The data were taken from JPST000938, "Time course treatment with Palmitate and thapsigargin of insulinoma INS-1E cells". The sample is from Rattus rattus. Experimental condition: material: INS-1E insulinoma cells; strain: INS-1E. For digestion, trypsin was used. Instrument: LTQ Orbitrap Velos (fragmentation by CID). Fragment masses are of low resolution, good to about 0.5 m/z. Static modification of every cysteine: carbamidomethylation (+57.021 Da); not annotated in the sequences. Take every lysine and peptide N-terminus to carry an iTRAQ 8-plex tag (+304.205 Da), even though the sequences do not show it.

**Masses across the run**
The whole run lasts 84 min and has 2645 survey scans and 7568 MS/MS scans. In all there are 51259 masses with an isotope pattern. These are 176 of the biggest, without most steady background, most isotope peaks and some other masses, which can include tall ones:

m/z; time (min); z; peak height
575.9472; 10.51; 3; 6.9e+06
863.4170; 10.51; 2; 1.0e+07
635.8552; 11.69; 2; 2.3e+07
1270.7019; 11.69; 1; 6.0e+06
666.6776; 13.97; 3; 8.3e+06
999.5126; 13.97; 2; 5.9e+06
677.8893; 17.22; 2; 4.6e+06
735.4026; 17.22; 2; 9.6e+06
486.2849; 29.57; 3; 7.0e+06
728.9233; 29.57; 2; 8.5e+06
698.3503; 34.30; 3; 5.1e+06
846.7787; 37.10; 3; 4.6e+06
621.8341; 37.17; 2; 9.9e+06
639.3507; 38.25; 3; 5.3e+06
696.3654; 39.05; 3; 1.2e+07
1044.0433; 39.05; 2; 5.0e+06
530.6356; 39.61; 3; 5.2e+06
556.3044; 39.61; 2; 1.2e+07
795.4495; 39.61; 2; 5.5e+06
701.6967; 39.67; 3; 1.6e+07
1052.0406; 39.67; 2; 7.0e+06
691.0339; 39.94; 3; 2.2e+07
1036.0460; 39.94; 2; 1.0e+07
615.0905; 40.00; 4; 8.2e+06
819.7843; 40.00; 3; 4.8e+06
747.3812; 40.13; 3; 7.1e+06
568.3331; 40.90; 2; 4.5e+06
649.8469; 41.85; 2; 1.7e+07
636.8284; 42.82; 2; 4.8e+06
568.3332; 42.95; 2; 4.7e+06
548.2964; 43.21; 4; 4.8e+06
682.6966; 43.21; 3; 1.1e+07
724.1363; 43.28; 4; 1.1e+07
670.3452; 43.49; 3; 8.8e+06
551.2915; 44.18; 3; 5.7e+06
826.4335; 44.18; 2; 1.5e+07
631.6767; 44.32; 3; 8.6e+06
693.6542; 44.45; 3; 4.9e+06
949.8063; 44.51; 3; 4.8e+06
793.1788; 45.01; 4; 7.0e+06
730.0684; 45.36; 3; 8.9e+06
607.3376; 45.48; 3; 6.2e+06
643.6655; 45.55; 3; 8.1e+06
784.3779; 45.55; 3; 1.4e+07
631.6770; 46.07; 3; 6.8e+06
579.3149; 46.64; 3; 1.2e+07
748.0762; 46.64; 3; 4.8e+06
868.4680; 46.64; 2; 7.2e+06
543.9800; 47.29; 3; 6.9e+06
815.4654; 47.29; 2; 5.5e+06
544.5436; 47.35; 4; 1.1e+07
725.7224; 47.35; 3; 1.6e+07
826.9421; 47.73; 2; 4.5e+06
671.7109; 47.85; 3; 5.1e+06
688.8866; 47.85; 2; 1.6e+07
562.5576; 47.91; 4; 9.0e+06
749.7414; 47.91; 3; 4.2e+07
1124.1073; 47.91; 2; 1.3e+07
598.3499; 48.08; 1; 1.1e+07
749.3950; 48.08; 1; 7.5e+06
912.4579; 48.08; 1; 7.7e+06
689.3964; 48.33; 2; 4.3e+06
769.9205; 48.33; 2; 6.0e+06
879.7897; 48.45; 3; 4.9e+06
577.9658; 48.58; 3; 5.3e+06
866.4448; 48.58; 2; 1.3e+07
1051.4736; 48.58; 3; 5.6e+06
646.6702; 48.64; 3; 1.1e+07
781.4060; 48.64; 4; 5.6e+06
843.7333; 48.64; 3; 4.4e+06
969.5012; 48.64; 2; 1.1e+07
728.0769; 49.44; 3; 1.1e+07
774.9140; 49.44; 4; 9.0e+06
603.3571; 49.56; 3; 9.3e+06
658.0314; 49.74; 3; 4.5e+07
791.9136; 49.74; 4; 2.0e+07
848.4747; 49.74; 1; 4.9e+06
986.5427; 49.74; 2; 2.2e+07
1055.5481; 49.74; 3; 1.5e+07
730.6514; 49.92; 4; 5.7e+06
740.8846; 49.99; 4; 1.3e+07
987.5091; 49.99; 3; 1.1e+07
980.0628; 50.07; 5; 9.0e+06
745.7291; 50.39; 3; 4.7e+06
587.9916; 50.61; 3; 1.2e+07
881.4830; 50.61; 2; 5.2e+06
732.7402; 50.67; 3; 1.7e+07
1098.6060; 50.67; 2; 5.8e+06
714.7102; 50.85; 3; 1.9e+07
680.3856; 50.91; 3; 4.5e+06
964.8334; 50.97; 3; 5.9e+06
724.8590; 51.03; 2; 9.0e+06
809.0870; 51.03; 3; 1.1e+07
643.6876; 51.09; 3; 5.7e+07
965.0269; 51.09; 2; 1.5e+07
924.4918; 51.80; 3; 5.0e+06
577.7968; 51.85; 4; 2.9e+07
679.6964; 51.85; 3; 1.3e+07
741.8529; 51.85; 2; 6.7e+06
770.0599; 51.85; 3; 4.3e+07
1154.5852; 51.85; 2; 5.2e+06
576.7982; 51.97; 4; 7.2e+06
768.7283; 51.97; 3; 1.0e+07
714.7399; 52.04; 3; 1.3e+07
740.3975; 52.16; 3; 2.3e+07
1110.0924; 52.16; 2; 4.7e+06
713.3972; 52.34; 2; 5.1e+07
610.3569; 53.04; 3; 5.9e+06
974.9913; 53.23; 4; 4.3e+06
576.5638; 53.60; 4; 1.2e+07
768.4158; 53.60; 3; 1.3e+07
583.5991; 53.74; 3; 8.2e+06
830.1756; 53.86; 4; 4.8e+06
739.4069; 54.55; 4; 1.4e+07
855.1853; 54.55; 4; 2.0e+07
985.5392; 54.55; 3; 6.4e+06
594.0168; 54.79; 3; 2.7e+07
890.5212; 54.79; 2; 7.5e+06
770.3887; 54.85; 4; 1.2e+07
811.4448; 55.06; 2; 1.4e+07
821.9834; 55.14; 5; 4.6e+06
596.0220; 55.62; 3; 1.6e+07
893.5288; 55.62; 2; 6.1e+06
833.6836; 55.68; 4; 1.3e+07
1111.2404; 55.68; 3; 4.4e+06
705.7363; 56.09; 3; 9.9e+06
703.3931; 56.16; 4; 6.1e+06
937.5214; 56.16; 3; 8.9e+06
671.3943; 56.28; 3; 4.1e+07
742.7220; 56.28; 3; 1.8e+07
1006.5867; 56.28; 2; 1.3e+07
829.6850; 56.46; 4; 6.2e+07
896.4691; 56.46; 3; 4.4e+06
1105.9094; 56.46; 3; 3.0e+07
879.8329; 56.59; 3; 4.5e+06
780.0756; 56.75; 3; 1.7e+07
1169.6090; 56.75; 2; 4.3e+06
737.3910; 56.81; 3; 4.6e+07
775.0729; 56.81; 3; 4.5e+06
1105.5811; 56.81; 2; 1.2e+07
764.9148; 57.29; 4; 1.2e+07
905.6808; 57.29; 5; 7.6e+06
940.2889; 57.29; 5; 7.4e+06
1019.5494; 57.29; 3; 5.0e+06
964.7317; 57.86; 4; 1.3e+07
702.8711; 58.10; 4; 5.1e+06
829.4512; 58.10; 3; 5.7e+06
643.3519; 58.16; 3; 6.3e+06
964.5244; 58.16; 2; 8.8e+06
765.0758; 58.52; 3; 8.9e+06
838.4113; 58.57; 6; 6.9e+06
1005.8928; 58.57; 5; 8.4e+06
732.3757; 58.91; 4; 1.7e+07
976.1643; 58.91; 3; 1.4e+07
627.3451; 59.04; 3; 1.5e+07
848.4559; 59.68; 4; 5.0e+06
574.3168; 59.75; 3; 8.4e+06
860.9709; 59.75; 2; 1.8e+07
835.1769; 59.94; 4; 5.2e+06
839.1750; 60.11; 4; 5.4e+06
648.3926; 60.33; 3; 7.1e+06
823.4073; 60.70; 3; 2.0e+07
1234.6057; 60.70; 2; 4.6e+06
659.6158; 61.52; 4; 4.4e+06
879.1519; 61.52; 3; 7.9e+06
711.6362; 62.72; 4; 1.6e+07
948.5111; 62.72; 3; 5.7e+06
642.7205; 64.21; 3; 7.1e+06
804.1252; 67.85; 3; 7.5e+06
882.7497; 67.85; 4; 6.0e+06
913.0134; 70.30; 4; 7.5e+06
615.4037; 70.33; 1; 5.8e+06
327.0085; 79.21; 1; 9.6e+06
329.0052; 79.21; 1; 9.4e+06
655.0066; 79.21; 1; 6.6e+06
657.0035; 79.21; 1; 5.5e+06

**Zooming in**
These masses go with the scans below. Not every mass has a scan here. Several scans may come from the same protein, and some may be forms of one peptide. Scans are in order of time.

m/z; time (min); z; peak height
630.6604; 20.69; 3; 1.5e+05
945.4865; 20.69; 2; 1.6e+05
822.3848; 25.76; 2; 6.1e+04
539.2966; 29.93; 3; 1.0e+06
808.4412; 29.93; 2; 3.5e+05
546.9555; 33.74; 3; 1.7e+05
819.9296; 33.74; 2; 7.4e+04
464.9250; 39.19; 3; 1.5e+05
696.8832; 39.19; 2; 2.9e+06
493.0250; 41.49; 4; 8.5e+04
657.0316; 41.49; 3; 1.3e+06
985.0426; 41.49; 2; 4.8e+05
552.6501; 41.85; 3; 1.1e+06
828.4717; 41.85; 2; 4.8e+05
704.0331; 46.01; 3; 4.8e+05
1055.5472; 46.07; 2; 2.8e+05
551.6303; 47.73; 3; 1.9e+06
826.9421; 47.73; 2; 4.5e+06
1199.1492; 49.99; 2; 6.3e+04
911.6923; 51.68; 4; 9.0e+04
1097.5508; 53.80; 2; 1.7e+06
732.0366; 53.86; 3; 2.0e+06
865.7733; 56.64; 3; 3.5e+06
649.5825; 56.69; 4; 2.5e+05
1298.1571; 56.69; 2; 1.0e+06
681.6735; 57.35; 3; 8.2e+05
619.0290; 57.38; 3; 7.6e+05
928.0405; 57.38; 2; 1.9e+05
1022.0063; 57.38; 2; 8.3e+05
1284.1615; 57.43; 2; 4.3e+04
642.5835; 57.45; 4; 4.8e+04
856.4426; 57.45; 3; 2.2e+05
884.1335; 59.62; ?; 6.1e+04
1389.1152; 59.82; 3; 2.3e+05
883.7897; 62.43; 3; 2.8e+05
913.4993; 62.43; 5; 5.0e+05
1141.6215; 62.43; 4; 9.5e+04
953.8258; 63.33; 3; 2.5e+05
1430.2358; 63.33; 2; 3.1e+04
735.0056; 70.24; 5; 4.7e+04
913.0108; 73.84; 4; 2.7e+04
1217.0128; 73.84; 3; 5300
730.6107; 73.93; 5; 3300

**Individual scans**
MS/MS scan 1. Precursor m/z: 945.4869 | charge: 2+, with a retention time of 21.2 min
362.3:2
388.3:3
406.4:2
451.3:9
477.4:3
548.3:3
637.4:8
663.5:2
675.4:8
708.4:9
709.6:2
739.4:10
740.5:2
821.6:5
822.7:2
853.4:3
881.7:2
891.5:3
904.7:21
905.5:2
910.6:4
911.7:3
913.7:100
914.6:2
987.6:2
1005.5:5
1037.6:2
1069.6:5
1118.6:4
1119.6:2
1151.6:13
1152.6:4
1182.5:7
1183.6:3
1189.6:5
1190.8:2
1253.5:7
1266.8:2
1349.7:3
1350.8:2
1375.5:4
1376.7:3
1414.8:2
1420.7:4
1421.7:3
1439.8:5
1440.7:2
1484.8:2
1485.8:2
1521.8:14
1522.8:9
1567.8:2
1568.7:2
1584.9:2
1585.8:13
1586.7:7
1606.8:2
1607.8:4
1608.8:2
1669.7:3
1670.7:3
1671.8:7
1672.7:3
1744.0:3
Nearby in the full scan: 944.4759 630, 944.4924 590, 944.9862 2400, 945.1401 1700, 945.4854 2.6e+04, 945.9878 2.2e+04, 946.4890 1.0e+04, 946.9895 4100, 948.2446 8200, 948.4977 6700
Fragment annotation:
  451.3 y1
  637.4 y3
  708.4 y4
  821.6 y5
  1037.6 y7
  1151.6 y8
  1266.8 y9
  1484.8 y11
  406.4 b1
  477.4 b2
  739.4 b4
  853.4 b5
  1069.6 b7
  1182.5 b8
  1253.5 b9
  1439.8 b11
  709.6 y4 isotope
  740.5 b4 isotope
  822.7 y5 isotope
  1152.6 y8 isotope
  1183.6 b8 isotope
  1440.7 b11 isotope
  1485.8 y11 isotope
Candidate: TAM(ox)DNSEIAGEK, probability 99%

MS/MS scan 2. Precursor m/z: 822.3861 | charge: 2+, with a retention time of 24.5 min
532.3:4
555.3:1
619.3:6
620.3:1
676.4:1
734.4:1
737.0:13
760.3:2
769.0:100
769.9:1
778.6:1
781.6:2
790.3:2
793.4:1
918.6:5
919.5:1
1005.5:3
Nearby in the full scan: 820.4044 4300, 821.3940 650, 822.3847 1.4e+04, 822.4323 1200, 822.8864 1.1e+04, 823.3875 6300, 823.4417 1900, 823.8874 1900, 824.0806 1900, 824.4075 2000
Fragment annotation: no ion series assigned
Candidate: unidentified

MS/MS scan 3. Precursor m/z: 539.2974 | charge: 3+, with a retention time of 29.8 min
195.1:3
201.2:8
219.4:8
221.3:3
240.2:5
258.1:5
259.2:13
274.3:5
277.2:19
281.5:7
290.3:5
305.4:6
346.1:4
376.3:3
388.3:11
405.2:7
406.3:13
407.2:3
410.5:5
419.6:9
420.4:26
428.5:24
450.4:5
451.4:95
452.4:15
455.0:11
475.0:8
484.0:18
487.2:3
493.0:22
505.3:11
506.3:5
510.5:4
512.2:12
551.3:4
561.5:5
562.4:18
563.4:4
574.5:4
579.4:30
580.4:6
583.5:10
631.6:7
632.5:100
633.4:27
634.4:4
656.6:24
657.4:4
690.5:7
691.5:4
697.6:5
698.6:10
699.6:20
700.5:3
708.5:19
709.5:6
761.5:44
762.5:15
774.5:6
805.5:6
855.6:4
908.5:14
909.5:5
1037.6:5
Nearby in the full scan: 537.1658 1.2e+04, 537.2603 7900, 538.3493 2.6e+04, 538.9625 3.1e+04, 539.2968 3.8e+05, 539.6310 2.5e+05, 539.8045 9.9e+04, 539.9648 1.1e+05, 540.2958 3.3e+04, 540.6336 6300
Fragment annotation:
  451.4 y1
  579.4 y2
  290.3 y2++
  708.5 y3
  855.6 y4
  428.5 y4++
  493.0 y5++
  420.4 b1
  632.5 b3
  761.5 b4
  908.5 b5
  455.0 b5++
  1037.6 b6
  583.5 b7++
  561.5 y2-H2O
  562.4 y2-NH3
  690.5 y3-H2O
  484.0 y5-H2O++
  574.5 b7-H2O++
  452.4 y1 isotope
  563.4 y2-NH3 isotope
  580.4 y2 isotope
  633.4 b3 isotope
  709.5 y3 isotope
  762.5 b4 isotope
  909.5 b5 isotope
Candidate: DLVEM(ox)EQK, probability 99%

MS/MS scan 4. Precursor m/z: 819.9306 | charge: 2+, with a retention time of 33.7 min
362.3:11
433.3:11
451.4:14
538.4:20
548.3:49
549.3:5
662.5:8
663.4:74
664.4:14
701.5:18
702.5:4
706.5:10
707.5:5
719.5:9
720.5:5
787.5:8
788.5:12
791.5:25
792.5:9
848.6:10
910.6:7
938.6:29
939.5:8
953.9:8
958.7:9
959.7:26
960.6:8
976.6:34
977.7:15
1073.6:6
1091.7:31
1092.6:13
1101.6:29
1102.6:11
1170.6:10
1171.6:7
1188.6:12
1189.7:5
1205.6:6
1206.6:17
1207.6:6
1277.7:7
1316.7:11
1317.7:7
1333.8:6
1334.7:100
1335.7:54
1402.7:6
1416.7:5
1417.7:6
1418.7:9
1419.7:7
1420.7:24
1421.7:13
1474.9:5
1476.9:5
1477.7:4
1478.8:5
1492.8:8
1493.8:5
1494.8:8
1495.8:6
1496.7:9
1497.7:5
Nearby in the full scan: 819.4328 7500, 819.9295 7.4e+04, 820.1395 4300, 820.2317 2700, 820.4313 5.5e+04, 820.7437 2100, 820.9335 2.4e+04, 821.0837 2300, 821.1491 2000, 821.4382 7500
Fragment annotation:
  451.4 y1
  538.4 y2
  701.5 y3
  848.6 y4
  976.6 y5
  1091.7 y6
  1206.6 y7
  1277.7 y8
  362.3 b1
  433.3 b2
  548.3 b3
  663.4 b4
  791.5 b5
  938.6 b6
  1101.6 b7
  1188.6 b8
  958.7 y5-H2O
  959.7 y5-NH3
  1170.6 b8-H2O
  910.6 a6
  549.3 b3 isotope
  664.4 b4 isotope
  702.5 y3 isotope
  792.5 b5 isotope
  939.5 b6 isotope
  960.6 y5-NH3 isotope
  977.7 y5 isotope
  1092.6 y6 isotope
  1102.6 b7 isotope
  1207.6 y7 isotope
Candidate: GADDQFYSK, probability 99%

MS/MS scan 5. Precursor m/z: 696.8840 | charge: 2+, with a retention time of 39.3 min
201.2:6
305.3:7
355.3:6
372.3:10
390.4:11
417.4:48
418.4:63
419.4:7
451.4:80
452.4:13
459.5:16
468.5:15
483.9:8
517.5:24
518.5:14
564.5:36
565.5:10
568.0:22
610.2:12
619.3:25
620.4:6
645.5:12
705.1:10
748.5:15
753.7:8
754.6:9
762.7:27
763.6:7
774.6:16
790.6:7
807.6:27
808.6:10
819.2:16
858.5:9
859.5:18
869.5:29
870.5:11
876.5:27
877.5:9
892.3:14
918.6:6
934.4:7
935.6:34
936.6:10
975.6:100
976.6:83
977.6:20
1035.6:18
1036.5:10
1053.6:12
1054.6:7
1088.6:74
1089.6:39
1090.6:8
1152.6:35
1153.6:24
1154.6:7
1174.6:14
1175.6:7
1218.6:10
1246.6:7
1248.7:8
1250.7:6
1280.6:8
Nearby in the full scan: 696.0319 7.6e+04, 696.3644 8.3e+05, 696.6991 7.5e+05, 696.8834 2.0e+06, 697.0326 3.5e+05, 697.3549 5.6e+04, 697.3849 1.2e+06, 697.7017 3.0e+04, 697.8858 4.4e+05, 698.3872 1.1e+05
Fragment annotation:
  417.4 y3
  619.3 y5
  748.5 y6
  876.5 y7
  975.6 y8
  418.4 b1
  517.5 b2
  645.5 b3
  774.6 b4
  1218.6 b8
  858.5 y7-H2O
  859.5 y7-NH3
  390.4 a1
  419.4 b1 isotope
  620.4 y5 isotope
  877.5 y7 isotope
Candidate: IVQESDLER, probability 99%

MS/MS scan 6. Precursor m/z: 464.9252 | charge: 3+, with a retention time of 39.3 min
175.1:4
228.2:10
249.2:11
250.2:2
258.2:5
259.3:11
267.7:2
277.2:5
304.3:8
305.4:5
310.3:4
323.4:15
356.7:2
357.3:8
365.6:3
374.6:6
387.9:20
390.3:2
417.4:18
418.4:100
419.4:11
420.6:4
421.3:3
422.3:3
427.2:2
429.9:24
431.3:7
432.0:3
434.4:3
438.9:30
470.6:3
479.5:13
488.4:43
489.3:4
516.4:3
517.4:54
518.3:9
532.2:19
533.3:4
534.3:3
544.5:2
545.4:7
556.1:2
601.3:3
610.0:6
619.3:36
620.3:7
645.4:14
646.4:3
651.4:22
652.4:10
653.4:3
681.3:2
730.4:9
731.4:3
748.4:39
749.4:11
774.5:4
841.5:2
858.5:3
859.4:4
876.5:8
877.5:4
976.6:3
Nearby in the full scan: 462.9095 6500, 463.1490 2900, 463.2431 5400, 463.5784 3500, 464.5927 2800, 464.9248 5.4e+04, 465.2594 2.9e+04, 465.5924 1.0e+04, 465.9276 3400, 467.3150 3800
Same neutral mass as scan 5, in a different charge state and at about the same time. The peaks in common include scan 5's b1, b2, b3, b4, y3, y5, y6 and y7.
Fragment annotation:
  175.1 y1
  304.3 y2
  417.4 y3
  532.2 y4
  619.3 y5
  310.3 y5++
  748.4 y6
  876.5 y7
  438.9 y7++
  488.4 y8++
  418.4 b1
  517.4 b2
  259.3 b2++
  645.4 b3
  323.4 b3++
  774.5 b4
  387.9 b4++
  431.3 b5++
  976.6 b6
  545.4 b7++
  610.0 b8++
  730.4 y6-H2O
  429.9 y7-H2O++
  479.5 y8-H2O++
  390.3 a1
  419.4 b1 isotope
  518.3 b2 isotope
  533.3 y4 isotope
  620.3 y5 isotope
  646.4 b3 isotope
  731.4 y6-H2O isotope
  749.4 y6 isotope
  877.5 y7 isotope
Candidate: IVQESDLER, probability 99%

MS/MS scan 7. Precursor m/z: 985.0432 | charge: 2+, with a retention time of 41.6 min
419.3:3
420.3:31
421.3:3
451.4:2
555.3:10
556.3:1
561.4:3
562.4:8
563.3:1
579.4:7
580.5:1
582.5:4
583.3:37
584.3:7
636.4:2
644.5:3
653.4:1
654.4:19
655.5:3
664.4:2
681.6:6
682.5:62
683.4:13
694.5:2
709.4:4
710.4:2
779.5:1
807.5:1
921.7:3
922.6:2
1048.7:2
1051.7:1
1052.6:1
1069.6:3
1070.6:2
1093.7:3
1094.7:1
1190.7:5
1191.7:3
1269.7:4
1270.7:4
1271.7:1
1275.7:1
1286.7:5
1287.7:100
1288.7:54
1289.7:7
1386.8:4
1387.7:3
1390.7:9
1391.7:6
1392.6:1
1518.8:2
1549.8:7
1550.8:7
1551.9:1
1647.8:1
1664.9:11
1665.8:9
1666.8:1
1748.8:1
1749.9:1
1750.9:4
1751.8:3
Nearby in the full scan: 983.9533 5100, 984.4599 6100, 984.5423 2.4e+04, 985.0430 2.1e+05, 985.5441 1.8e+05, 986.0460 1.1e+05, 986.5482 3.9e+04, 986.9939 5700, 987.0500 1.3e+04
Fragment annotation:
  451.4 y1
  579.4 y2
  807.5 y4
  921.7 y5
  1093.7 y7
  1190.7 y8
  1287.7 y9
  644.5 y9++
  1386.8 y10
  1549.8 y11
  420.3 b1
  583.3 b2
  682.5 b3
  1275.7 b9
  1390.7 b10
  1518.8 b11
  561.4 y2-H2O
  562.4 y2-NH3
  1269.7 y9-H2O
  1270.7 y9-NH3
  664.4 b3-H2O
  555.3 a2
  654.4 a3
  421.3 b1 isotope
  563.3 y2-NH3 isotope
  580.5 y2 isotope
  584.3 b2 isotope
  683.4 b3 isotope
  922.6 y5 isotope
  1094.7 y7 isotope
  1191.7 y8 isotope
  1271.7 y9-NH3 isotope
  1288.7 y9 isotope
  1387.7 y10 isotope
  1391.7 b10 isotope
  1550.8 y11 isotope
Candidate: DYVPPTANLDQK, probability 99%

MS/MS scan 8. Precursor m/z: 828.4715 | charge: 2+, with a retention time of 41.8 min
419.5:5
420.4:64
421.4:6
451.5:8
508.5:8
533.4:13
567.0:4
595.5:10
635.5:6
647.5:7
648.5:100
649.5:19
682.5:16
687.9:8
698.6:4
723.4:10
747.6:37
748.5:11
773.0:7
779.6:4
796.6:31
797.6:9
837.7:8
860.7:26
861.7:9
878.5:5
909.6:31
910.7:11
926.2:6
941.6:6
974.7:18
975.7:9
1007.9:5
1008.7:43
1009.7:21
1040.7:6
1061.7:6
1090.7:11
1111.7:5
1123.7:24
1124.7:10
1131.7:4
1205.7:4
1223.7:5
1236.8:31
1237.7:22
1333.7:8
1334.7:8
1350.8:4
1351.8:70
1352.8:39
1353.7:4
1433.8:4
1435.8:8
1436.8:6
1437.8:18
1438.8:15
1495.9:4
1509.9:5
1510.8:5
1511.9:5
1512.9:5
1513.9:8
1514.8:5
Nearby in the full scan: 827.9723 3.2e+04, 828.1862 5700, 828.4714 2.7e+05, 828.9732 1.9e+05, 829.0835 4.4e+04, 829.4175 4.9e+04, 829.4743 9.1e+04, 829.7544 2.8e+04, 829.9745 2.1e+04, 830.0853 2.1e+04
Fragment annotation:
  451.5 y1
  508.5 y2
  595.5 y3
  682.5 y4
  796.6 y5
  909.6 y6
  1008.7 y7
  1123.7 y8
  1236.8 y9
  420.4 b1
  533.4 b2
  648.5 b3
  747.6 b4
  860.7 b5
  974.7 b6
  1061.7 b7
  1205.7 b9
  779.6 y5-NH3
  1131.7 b8-NH3
  421.4 b1 isotope
  649.5 b3 isotope
  748.5 b4 isotope
  797.6 y5 isotope
  861.7 b5 isotope
  910.7 y6 isotope
  975.7 b6 isotope
  1009.7 y7 isotope
  1124.7 y8 isotope
  1237.7 y9 isotope
Candidate: DIDVLNSSGK, probability 99%

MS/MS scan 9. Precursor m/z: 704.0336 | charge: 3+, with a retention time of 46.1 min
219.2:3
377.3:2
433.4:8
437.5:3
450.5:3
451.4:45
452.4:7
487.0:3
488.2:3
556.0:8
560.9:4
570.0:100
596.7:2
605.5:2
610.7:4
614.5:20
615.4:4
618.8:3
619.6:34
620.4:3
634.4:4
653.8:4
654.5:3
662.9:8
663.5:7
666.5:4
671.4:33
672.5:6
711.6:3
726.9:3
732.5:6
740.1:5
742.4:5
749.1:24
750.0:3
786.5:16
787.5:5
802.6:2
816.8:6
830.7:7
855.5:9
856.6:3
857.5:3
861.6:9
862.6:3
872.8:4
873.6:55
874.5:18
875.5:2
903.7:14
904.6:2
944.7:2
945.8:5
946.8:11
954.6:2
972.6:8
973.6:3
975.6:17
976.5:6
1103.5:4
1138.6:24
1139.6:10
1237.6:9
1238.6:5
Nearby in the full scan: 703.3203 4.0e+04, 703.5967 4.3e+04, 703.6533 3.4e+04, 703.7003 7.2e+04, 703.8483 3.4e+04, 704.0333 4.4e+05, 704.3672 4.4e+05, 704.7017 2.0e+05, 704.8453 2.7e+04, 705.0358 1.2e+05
Fragment annotation:
  451.4 y1
  614.5 y2
  671.4 y3
  786.5 y4
  873.6 y5
  972.6 y6
  487.0 y6++
  433.4 b1
  732.5 b4
  861.6 b5
  975.6 b6
  1138.6 b7
  570.0 b7++
  1237.6 b8
  619.6 b8++
  662.9 b9++
  749.1 b11++
  855.5 y5-H2O
  954.6 y6-H2O
  452.4 y1 isotope
  615.4 y2 isotope
  672.5 y3 isotope
  787.5 y4 isotope
  856.6 y5-H2O isotope
  862.6 b5 isotope
  874.5 y5 isotope
  973.6 y6 isotope
  976.5 b6 isotope
  1139.6 b7 isotope
  1238.6 b8 isotope
Candidate: QGELENYVSDGYK, probability 99%

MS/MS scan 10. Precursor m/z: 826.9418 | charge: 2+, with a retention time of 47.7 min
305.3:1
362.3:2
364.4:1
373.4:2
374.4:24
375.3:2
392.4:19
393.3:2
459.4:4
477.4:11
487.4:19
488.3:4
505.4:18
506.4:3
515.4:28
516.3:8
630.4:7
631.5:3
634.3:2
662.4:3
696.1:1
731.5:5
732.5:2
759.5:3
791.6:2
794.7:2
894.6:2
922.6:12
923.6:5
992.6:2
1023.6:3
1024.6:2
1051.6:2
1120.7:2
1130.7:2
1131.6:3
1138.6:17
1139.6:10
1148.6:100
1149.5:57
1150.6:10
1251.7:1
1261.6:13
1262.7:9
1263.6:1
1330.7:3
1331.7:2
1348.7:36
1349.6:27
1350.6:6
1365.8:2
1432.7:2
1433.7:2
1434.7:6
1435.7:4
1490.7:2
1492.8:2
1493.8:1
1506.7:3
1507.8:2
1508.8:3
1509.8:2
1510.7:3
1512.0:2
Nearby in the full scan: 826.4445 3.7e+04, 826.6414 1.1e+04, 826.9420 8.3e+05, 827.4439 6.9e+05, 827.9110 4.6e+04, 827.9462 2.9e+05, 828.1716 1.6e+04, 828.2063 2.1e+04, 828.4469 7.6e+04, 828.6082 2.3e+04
Fragment annotation:
  515.4 y4
  630.4 y5
  759.5 y6
  922.6 y7
  1051.6 y8
  1148.6 y9
  1261.6 y10
  392.4 b1
  505.4 b2
  731.5 b4
  894.6 b5
  1023.6 b6
  1138.6 b7
  1251.7 b8
  1365.8 b9
  1131.6 y9-NH3
  487.4 b2-H2O
  1348.7 b9-NH3
  477.4 a2
  393.3 b1 isotope
  506.4 b2 isotope
  516.3 y4 isotope
  732.5 b4 isotope
  923.6 y7 isotope
  1024.6 b6 isotope
  1139.6 b7 isotope
  1149.5 y9 isotope
  1262.7 y10 isotope
  1349.6 b9-NH3 isotope
Candidate: SIPEYEDINLR, probability 99%

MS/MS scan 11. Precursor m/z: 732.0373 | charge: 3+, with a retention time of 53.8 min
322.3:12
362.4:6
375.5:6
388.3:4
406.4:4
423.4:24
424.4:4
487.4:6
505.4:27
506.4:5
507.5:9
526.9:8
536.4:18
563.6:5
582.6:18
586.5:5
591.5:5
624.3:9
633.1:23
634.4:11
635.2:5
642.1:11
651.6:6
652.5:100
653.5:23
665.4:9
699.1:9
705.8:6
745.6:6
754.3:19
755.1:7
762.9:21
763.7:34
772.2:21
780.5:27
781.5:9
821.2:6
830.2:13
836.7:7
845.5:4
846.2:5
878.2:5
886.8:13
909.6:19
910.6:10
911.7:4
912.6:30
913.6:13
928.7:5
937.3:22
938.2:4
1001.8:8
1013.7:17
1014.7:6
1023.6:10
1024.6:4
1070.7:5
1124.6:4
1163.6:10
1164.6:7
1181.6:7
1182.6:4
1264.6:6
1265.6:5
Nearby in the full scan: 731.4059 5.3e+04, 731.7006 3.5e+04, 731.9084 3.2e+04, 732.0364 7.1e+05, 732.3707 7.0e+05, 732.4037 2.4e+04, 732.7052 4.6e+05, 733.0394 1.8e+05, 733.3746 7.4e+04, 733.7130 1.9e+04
Fragment annotation:
  322.3 y2
  423.4 y3
  536.4 y4
  665.4 y5
  780.5 y6
  909.6 y7
  1023.6 y8
  1124.6 y9
  1181.6 y10
  591.5 y10++
  642.1 y11++
  772.2 y13++
  845.5 y14++
  406.4 b1
  505.4 b2
  652.5 b3
  912.6 b5
  1013.7 b6
  507.5 b6++
  1070.7 b7
  586.5 b8++
  830.2 b12++
  886.8 b13++
  937.3 b14++
  1163.6 y10-H2O
  582.6 y10-H2O++
  633.1 y11-H2O++
  762.9 y13-H2O++
  487.4 b2-H2O
  699.1 b10-H2O++
  1001.8 b15-H2O++
  424.4 y3 isotope
  506.4 b2 isotope
  653.5 b3 isotope
  781.5 y6 isotope
  910.6 y7 isotope
  913.6 b5 isotope
  1014.7 b6 isotope
  1024.6 y8 isotope
  1182.6 y10 isotope
Candidate: TVFPYTGTNEDELTFR, probability 99%

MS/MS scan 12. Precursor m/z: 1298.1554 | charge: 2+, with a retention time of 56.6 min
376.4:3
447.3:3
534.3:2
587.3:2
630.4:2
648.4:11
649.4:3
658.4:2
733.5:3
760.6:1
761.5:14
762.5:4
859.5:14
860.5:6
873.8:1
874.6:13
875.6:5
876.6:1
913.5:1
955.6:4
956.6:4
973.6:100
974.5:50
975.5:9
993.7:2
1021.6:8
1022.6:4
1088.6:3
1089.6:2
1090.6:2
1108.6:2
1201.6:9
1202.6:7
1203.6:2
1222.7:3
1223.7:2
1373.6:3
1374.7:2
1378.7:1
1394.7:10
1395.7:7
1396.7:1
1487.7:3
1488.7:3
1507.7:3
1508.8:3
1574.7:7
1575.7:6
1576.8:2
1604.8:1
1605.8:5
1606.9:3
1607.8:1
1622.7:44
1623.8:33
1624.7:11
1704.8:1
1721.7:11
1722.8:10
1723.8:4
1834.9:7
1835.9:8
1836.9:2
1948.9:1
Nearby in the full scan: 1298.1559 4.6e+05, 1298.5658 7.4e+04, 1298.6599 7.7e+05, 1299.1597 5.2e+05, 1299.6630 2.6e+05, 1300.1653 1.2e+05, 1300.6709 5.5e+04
Fragment annotation:
  587.3 y6
  658.4 y7
  973.6 y9
  1088.6 y10
  1201.6 y11
  1373.6 y13
  1487.7 y14
  1574.7 y15
  1721.7 y16
  1834.9 y17
  376.4 b1
  447.3 b2
  534.3 b3
  648.4 b4
  761.5 b5
  874.6 b6
  1021.6 b7
  1108.6 b8
  1222.7 b9
  1394.7 b11
  1507.7 b12
  1622.7 b13
  859.5 y8-NH3
  955.6 y9-H2O
  630.4 b4-H2O
  1604.8 b13-H2O
  1605.8 b13-NH3
  733.5 a5
  649.4 b4 isotope
  762.5 b5 isotope
  860.5 y8-NH3 isotope
  875.6 b6 isotope
  974.5 y9 isotope
  1022.6 b7 isotope
  1089.6 y10 isotope
  1202.6 y11 isotope
  1223.7 b9 isotope
  1374.7 y13 isotope
  1395.7 b11 isotope
  1488.7 y14 isotope
  1508.8 b12 isotope
  1575.7 y15 isotope
  1606.9 b13-NH3 isotope
  1623.8 b13 isotope
  1722.8 y16 isotope
  1835.9 y17 isotope
Candidate: AASNIIFSNGDLDPW(diox)AGGGIQR, probability 90%

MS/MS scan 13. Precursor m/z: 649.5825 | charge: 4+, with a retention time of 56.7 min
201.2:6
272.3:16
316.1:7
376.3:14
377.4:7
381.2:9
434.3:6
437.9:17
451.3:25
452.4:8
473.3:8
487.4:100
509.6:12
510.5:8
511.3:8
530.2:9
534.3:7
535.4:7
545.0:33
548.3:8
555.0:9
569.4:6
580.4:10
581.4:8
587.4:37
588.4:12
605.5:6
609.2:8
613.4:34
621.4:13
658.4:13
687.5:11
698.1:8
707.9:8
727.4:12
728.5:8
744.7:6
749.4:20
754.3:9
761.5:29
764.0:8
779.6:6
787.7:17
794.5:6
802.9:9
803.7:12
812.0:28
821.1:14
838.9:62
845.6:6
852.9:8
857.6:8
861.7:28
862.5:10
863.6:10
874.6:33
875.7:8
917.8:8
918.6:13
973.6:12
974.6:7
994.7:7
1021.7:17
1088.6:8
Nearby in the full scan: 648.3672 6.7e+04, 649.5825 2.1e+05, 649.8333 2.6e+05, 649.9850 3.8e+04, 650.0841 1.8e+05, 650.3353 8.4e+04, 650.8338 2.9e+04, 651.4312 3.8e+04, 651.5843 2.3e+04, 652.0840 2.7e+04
Same neutral mass as scan 12, in a different charge state and at about the same time. Shared peaks include that scan's b3, b5, b6, b7, y6, y7, y9 and y10.
Fragment annotation:
  473.3 y4
  587.4 y6
  658.4 y7
  973.6 y9
  487.4 y9++
  1088.6 y10
  545.0 y10++
  687.5 y13++
  861.7 y16++
  376.3 b1
  534.3 b3
  761.5 b5
  874.6 b6
  1021.7 b7
  698.1 b11++
  754.3 b12++
  812.0 b13++
  569.4 y6-H2O
  857.6 b6-NH3
  588.4 y6 isotope
  875.7 b6 isotope
Candidate: AASNIIFSNGDLDPW(diox)AGGGIQR, probability 85%

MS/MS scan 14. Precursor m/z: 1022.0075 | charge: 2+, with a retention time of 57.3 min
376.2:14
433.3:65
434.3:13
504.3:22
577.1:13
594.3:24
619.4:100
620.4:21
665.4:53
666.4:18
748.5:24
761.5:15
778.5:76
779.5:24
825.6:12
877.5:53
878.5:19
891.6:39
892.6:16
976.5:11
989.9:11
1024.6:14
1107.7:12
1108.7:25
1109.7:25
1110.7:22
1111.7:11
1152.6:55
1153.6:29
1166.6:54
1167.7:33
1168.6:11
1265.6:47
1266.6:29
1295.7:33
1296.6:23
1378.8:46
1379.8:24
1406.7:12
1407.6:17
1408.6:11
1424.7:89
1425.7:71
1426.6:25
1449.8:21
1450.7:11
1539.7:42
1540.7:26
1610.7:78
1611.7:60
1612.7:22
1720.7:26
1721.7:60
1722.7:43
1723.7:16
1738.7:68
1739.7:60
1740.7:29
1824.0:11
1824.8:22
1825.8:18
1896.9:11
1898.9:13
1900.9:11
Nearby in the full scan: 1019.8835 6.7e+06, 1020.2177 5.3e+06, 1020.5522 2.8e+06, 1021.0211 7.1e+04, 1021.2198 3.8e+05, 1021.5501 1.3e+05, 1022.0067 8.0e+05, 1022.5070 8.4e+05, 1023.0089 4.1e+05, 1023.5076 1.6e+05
Fragment annotation:
  594.3 y4
  665.4 y5
  778.5 y6
  891.6 y7
  1166.6 y9
  1295.7 y10
  1424.7 y11
  1539.7 y12
  1610.7 y13
  433.3 b1
  504.3 b2
  619.4 b3
  748.5 b4
  877.5 b5
  1024.6 b6
  1152.6 b7
  1265.6 b8
  1378.8 b9
  1449.8 b10
  376.2 y2-NH3
  1406.7 y11-H2O
  1407.6 y11-NH3
  761.5 y6-NH3 or y12-H2O++
  434.3 b1 isotope
  620.4 b3 isotope
  666.4 y5 isotope
  779.5 y6 isotope
  878.5 b5 isotope
  892.6 y7 isotope
  1153.6 b7 isotope
  1167.7 y9 isotope
  1266.6 b8 isotope
  1296.6 y10 isotope
  1379.8 b9 isotope
  1408.6 y11-NH3 isotope
  1425.7 y11 isotope
  1450.7 b10 isotope
  1540.7 y12 isotope
  1611.7 y13 isotope
Candidate: QADEEFQILANSW(diox)R, probability 85%

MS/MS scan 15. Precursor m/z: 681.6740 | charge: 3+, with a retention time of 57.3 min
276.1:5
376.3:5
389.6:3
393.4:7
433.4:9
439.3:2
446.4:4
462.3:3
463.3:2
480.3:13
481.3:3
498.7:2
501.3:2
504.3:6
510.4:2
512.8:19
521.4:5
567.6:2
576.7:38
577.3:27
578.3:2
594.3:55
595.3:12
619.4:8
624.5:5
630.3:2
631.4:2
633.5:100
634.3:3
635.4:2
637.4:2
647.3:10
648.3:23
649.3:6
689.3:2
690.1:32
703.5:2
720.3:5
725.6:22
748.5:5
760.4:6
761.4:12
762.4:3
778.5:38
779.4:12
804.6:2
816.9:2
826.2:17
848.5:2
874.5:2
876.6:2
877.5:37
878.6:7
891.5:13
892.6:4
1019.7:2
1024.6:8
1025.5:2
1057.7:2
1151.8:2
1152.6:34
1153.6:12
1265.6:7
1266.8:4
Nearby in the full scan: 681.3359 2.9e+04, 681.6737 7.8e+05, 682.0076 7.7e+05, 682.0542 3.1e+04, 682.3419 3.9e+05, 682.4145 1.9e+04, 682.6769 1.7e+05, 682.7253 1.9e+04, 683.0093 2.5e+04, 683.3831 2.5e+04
The same neutral mass as scan 14, in a different charge state and at about the same time. Shared peaks include that scan's b4, b5, b6, b7, b8, y4, y6 and y7.
Fragment annotation:
  393.4 y2
  480.3 y3
  594.3 y4
  778.5 y6
  891.5 y7
  446.4 y7++
  1019.7 y8
  433.4 b1
  504.3 b2
  619.4 b3
  748.5 b4
  877.5 b5
  1024.6 b6
  512.8 b6++
  1152.6 b7
  576.7 b7++
  1265.6 b8
  633.5 b8++
  690.1 b9++
  725.6 b10++
  826.2 b12++
  376.3 y2-NH3
  462.3 y3-H2O
  647.3 y5-H2O
  760.4 y6-H2O
  874.5 y7-NH3
  501.3 y8-H2O++
  624.5 b8-H2O++
  648.3 y5-NH3 or y10++
  761.4 y6-NH3 or y12-H2O++
  481.3 y3 isotope
  595.3 y4 isotope
  779.4 y6 isotope
  878.6 b5 isotope
  892.6 y7 isotope
  1025.5 b6 isotope
  1153.6 b7 isotope
  1266.8 b8 isotope
Candidate: QADEEFQILANSW(diox)R, probability 90%

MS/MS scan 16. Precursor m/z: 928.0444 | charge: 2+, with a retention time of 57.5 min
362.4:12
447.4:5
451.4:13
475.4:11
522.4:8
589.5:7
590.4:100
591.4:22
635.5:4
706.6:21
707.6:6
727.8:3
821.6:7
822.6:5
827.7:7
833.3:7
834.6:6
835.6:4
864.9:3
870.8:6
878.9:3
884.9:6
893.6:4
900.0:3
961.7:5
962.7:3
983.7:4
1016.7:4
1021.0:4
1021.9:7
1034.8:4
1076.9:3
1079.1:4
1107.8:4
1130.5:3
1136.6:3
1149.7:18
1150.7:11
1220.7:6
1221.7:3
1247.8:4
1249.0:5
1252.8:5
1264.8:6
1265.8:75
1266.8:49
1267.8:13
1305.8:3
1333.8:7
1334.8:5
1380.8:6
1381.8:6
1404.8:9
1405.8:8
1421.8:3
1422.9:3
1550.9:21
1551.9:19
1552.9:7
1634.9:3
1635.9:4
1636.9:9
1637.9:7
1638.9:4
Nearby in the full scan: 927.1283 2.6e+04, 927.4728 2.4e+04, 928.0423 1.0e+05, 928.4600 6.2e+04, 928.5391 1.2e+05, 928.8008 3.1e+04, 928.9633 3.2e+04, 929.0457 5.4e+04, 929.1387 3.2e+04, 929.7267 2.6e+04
Fragment annotation:
  451.4 y1
  522.4 y2
  635.5 y3
  706.6 y4
  821.6 y5
  1021.9 y7
  1265.8 y9
  1380.8 y10
  362.4 b1
  475.4 b2
  590.4 b3
  834.6 b5
  1034.8 b7
  1149.7 b8
  1220.7 b9
  1333.8 b10
  1404.8 b11
  1247.8 y9-H2O
  1016.7 b7-H2O
  447.4 a2
  893.6 a6
  1305.8 a10
  591.4 b3 isotope
  707.6 y4 isotope
  822.6 y5 isotope
  1150.7 b8 isotope
  1221.7 b9 isotope
  1266.8 y9 isotope
  1334.8 b10 isotope
  1381.8 y10 isotope
  1405.8 b11 isotope
Candidate: GIDPFSLDALAK, probability 99%

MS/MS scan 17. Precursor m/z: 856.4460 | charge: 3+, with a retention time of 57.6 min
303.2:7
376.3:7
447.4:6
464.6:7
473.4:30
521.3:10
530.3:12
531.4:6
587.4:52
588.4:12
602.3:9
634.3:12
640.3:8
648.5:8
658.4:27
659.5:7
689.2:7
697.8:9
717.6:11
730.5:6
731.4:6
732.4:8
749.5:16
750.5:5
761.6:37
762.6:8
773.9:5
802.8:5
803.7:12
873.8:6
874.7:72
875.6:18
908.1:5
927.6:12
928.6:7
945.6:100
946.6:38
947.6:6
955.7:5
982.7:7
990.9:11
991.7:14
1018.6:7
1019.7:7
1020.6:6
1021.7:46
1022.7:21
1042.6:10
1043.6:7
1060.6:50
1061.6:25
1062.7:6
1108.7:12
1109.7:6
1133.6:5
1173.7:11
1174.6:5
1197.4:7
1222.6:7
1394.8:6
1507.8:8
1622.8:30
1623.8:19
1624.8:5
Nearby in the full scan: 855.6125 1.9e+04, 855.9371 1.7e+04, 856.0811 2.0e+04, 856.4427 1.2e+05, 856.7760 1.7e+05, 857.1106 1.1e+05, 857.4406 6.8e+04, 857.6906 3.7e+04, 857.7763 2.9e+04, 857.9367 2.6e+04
Compared with scan 12, the neutral mass is about 27.98 Da lighter. Recurring here: scan 12's b7, b8, b9, b11, b12, b13, y6 and y7. Moved by the same mass: scan 12's y9 to 945.6, y10 to 1060.6, y11 to 1173.7.
Fragment annotation:
  303.2 y2
  473.4 y4
  530.3 y5
  587.4 y6
  658.4 y7
  945.6 y9
  1060.6 y10
  1173.7 y11
  730.5 y14++
  773.9 y15++
  376.3 b1
  447.4 b2
  648.5 b4
  761.6 b5
  874.7 b6
  1021.7 b7
  1108.7 b8
  1222.6 b9
  1394.8 b11
  697.8 b11++
  1507.8 b12
  1622.8 b13
  955.7 b15++
  990.9 b16++
  1019.7 b17++
  1197.4 b21++
  927.6 y9-H2O
  1042.6 y10-H2O
  640.3 y7-H2O or b10++
  588.4 y6 isotope
  659.5 y7 isotope
  762.6 b5 isotope
  875.6 b6 isotope
  946.6 y9 isotope
  1022.7 b7 isotope
  1061.6 y10 isotope
  1109.7 b8 isotope
  1174.6 y11 isotope
  1623.8 b13 isotope
Candidate: AASNIIFSNGDLDPW(kyn)AGGGIQR, probability 90%

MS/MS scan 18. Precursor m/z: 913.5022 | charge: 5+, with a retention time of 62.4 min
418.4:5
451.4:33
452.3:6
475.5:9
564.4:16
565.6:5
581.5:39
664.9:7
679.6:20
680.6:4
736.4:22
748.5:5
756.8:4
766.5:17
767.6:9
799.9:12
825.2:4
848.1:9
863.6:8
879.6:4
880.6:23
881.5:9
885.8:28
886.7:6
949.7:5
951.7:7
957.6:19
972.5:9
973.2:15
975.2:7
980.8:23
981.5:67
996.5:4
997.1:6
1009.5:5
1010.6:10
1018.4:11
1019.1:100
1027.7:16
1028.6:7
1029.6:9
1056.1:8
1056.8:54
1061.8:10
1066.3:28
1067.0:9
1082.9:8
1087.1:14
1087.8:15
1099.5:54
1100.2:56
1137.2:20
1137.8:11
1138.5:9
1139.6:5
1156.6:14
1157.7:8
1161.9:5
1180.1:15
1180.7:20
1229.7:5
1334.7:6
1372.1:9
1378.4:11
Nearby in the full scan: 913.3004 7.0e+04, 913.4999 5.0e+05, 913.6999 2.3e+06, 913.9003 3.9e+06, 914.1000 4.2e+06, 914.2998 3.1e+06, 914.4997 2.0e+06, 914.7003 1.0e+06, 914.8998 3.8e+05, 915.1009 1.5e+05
Fragment annotation:
  451.4 y1
  564.4 y2
  679.6 y3
  766.5 y4
  880.6 y5
  1027.7 y6
  1156.6 y7
  418.4 b1
  949.7 b3
  475.5 b3++
  980.8 b19+++
  1018.4 b20+++
  1180.1 b24+++
  1372.1 b29+++
  748.5 y4-H2O
  863.6 y5-NH3
  1009.5 y6-H2O
  1010.6 y6-NH3
  452.3 y1 isotope
  565.6 y2 isotope
  680.6 y3 isotope
  767.6 y4 isotope
  881.5 y5 isotope
  1028.6 y6 isotope
  1157.7 y7 isotope
Candidate: IVKPNGEKPDEFESGISQALLELEM(ox)NSDLK, probability 99%

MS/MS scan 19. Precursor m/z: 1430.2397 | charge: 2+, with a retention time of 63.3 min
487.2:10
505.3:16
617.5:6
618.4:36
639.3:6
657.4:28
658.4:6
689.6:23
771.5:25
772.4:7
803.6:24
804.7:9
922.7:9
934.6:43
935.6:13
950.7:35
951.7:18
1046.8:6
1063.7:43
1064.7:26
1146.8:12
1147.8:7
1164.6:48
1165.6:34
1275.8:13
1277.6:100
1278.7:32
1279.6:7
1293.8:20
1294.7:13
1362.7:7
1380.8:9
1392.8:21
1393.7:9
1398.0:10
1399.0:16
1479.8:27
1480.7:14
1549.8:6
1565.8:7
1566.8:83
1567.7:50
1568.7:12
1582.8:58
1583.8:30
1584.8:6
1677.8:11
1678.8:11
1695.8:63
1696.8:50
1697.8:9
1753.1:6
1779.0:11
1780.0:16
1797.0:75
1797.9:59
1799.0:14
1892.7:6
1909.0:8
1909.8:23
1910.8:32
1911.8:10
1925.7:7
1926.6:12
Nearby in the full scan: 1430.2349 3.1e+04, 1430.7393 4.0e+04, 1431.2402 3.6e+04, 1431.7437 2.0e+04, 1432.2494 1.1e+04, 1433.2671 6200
Fragment annotation:
  657.4 y6
  771.5 y7
  934.6 y8
  1277.6 y11
  1392.8 y12
  1479.8 y13
  1566.8 y14
  1695.8 y15
  1909.8 y17
  505.3 b2
  618.4 b3
  689.6 b4
  803.6 b5
  950.7 b6
  1293.8 b9
  1380.8 b10
  1582.8 b12
  1549.8 y14-NH3
  487.2 b2-H2O
  1046.8 b7-NH3
  1146.8 b8-H2O
  1275.8 b9-H2O
  1362.7 b10-H2O
  1565.8 b12-NH3
  1779.0 b14-H2O
  1909.0 b15-NH3
  922.7 a6
  1063.7 b7 or y9
  1164.6 y10 or b8
  1677.8 y15-H2O or b13-H2O
  1780.0 b14-NH3 or y16-NH3
  1797.0 y16 or b14
  658.4 y6 isotope
  772.4 y7 isotope
  804.7 b5 isotope
  935.6 y8 isotope
  951.7 b6 isotope
  1278.7 y11 isotope
  1294.7 b9 isotope
  1393.7 y12 isotope
  1480.7 y13 isotope
  1567.7 y14 isotope
  1583.8 b12 isotope
  1696.8 y15 isotope
  1910.8 y17 isotope
Candidate: TVLANFLTESSDITEYNPTQGVR, probability 99%

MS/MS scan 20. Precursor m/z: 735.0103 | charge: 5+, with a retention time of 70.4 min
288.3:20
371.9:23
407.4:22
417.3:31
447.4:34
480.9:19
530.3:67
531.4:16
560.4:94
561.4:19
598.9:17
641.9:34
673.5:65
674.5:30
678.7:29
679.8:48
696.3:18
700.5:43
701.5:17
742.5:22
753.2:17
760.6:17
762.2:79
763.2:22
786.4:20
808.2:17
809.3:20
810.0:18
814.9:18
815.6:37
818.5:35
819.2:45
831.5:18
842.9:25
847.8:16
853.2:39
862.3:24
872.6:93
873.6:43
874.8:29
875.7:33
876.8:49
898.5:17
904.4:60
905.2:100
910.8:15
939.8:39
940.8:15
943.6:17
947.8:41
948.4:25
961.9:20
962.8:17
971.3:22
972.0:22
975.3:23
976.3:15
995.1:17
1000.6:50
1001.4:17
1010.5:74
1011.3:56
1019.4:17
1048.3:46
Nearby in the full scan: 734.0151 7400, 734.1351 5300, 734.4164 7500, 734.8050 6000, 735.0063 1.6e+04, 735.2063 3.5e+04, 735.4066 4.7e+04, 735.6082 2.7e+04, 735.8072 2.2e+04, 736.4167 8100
Fragment annotation: no ion series assigned
Candidate: no reliable match

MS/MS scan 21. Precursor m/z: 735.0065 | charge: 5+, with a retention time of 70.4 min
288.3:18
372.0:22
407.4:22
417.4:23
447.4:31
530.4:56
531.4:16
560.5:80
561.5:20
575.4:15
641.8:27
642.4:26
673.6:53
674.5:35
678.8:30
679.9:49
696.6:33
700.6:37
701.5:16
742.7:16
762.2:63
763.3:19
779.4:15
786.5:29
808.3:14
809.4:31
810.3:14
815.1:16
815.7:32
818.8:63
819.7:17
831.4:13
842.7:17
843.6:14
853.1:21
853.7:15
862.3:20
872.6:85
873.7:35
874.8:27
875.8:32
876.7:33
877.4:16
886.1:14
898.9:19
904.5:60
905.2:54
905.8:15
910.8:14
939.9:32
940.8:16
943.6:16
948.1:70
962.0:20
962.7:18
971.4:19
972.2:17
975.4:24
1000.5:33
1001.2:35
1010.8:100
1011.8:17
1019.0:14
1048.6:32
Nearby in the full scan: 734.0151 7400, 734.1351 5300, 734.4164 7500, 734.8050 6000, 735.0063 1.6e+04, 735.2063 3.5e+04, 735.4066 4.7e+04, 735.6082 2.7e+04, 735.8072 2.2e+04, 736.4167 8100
Fragment annotation: no ion series assigned
Candidate: no confident match

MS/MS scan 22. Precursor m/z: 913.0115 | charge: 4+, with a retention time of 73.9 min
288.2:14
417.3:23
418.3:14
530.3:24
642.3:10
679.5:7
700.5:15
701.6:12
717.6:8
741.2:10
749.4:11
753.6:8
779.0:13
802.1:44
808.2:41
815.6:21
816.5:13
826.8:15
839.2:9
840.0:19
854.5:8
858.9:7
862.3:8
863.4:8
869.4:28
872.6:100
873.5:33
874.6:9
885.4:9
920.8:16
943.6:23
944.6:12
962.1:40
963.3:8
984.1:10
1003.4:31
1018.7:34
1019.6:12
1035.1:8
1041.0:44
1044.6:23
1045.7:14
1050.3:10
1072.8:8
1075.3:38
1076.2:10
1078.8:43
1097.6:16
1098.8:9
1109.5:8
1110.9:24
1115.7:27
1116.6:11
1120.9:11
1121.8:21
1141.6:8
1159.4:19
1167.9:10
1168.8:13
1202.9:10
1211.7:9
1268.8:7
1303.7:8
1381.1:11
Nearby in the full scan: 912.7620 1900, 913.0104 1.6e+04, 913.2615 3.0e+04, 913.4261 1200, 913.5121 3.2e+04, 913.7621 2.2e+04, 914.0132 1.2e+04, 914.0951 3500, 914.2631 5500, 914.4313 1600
Fragment annotation:
  288.2 y2
  417.3 y3
  530.3 y4
  700.5 y6
  815.6 y7
  872.6 y8
  943.6 y9
  1044.6 y10
  1115.7 y11
  840.0 y22+++
  826.8 b11++
  862.3 b12++
  962.1 b14++
  1018.7 b15++
  1075.3 b16++
  1110.9 b17++
  1167.9 b18++
  1303.7 b21++
  854.5 y8-H2O
  1211.7 b19++ or y12-NH3
  816.5 y7 isotope
  873.5 y8 isotope
  944.6 y9 isotope
  1045.7 y10 isotope
  1116.6 y11 isotope
Candidate: AAIISAEGDSKAAELIANSLATAGDGLIELR, probability 99%

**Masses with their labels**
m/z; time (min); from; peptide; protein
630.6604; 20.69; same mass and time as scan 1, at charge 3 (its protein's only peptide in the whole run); TAM(ox)DNSEIAGEK; Immt (rests on one peptide)
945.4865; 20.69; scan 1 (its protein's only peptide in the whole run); TAM(ox)DNSEIAGEK; Immt (rests on one peptide)
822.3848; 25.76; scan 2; unlabelled; -
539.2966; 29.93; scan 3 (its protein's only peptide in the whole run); DLVEM(ox)EQK; Golgb1 (rests on one peptide)
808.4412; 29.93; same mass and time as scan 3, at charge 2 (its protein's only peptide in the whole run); DLVEM(ox)EQK; Golgb1 (rests on one peptide)
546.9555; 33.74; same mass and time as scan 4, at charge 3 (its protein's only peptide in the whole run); GADDQFYSK; Tbcb (rests on one peptide)
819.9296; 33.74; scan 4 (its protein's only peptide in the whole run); GADDQFYSK; Tbcb (rests on one peptide)
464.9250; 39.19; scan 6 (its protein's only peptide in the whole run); IVQESDLER; Alg2 (rests on one peptide)
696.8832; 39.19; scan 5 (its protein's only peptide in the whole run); IVQESDLER; Alg2 (rests on one peptide)
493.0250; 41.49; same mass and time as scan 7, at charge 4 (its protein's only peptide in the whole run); DYVPPTANLDQK; Snd1 (rests on one peptide)
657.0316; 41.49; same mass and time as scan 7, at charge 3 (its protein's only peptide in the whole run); DYVPPTANLDQK; Snd1 (rests on one peptide)
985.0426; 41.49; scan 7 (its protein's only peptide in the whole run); DYVPPTANLDQK; Snd1 (rests on one peptide)
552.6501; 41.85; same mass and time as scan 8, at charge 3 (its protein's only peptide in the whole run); DIDVLNSSGK; Smarca1 (rests on one peptide)
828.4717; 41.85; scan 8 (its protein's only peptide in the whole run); DIDVLNSSGK; Smarca1 (rests on one peptide)
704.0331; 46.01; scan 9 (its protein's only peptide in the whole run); QGELENYVSDGYK; Baiap2 (rests on one peptide)
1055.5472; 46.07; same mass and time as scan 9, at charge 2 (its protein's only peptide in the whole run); QGELENYVSDGYK; Baiap2 (rests on one peptide)
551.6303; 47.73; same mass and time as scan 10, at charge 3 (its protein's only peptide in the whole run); SIPEYEDINLR; Hlcs (rests on one peptide)
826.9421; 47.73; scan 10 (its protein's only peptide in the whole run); SIPEYEDINLR; Hlcs (rests on one peptide)
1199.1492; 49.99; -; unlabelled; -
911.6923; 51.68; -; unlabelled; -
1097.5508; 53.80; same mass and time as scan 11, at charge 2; TVFPYTGTNEDELTFR; Cd2ap
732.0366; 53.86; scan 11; TVFPYTGTNEDELTFR; Cd2ap
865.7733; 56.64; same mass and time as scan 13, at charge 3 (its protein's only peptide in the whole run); AASNIIFSNGDLDPW(diox)AGGGIQR; Dpp7 (rests on one peptide)
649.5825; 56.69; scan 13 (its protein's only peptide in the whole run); AASNIIFSNGDLDPW(diox)AGGGIQR; Dpp7 (rests on one peptide)
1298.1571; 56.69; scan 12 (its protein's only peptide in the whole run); AASNIIFSNGDLDPW(diox)AGGGIQR; Dpp7 (rests on one peptide)
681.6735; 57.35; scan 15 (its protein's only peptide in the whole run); QADEEFQILANSW(diox)R; Dolichyl-diphosphooligosaccharide--protein glycosyltransferase subunit MAGT1 (A6IV36) (rests on one peptide)
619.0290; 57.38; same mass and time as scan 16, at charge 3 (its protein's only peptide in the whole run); GIDPFSLDALAK; Cct6a (rests on one peptide)
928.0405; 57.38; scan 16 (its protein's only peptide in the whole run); GIDPFSLDALAK; Cct6a (rests on one peptide)
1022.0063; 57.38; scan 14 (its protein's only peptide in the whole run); QADEEFQILANSW(diox)R; Dolichyl-diphosphooligosaccharide--protein glycosyltransferase subunit MAGT1 (A6IV36) (rests on one peptide)
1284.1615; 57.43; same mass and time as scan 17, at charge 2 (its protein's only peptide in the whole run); AASNIIFSNGDLDPW(kyn)AGGGIQR; Dpp7 (rests on one peptide)
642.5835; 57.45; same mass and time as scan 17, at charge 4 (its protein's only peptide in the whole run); AASNIIFSNGDLDPW(kyn)AGGGIQR; Dpp7 (rests on one peptide)
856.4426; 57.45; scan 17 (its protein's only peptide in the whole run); AASNIIFSNGDLDPW(kyn)AGGGIQR; Dpp7 (rests on one peptide)
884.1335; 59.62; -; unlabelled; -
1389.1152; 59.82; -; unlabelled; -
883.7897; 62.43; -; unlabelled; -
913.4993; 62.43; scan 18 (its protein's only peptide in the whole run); IVKPNGEKPDEFESGISQALLELEM(ox)NSDLK; Rps7 (rests on one peptide)
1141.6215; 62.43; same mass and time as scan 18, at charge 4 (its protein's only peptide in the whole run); IVKPNGEKPDEFESGISQALLELEM(ox)NSDLK; Rps7 (rests on one peptide)
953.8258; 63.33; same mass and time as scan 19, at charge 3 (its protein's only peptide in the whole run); TVLANFLTESSDITEYNPTQGVR; Ift22 (rests on one peptide)
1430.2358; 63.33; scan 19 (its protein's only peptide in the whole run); TVLANFLTESSDITEYNPTQGVR; Ift22 (rests on one peptide)
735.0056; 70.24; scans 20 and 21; unlabelled; -
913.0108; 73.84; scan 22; AAIISAEGDSKAAELIANSLATAGDGLIELR; Phb1
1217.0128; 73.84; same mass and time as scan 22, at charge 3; AAIISAEGDSKAAELIANSLATAGDGLIELR; Phb1
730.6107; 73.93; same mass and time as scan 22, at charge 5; AAIISAEGDSKAAELIANSLATAGDGLIELR; Phb1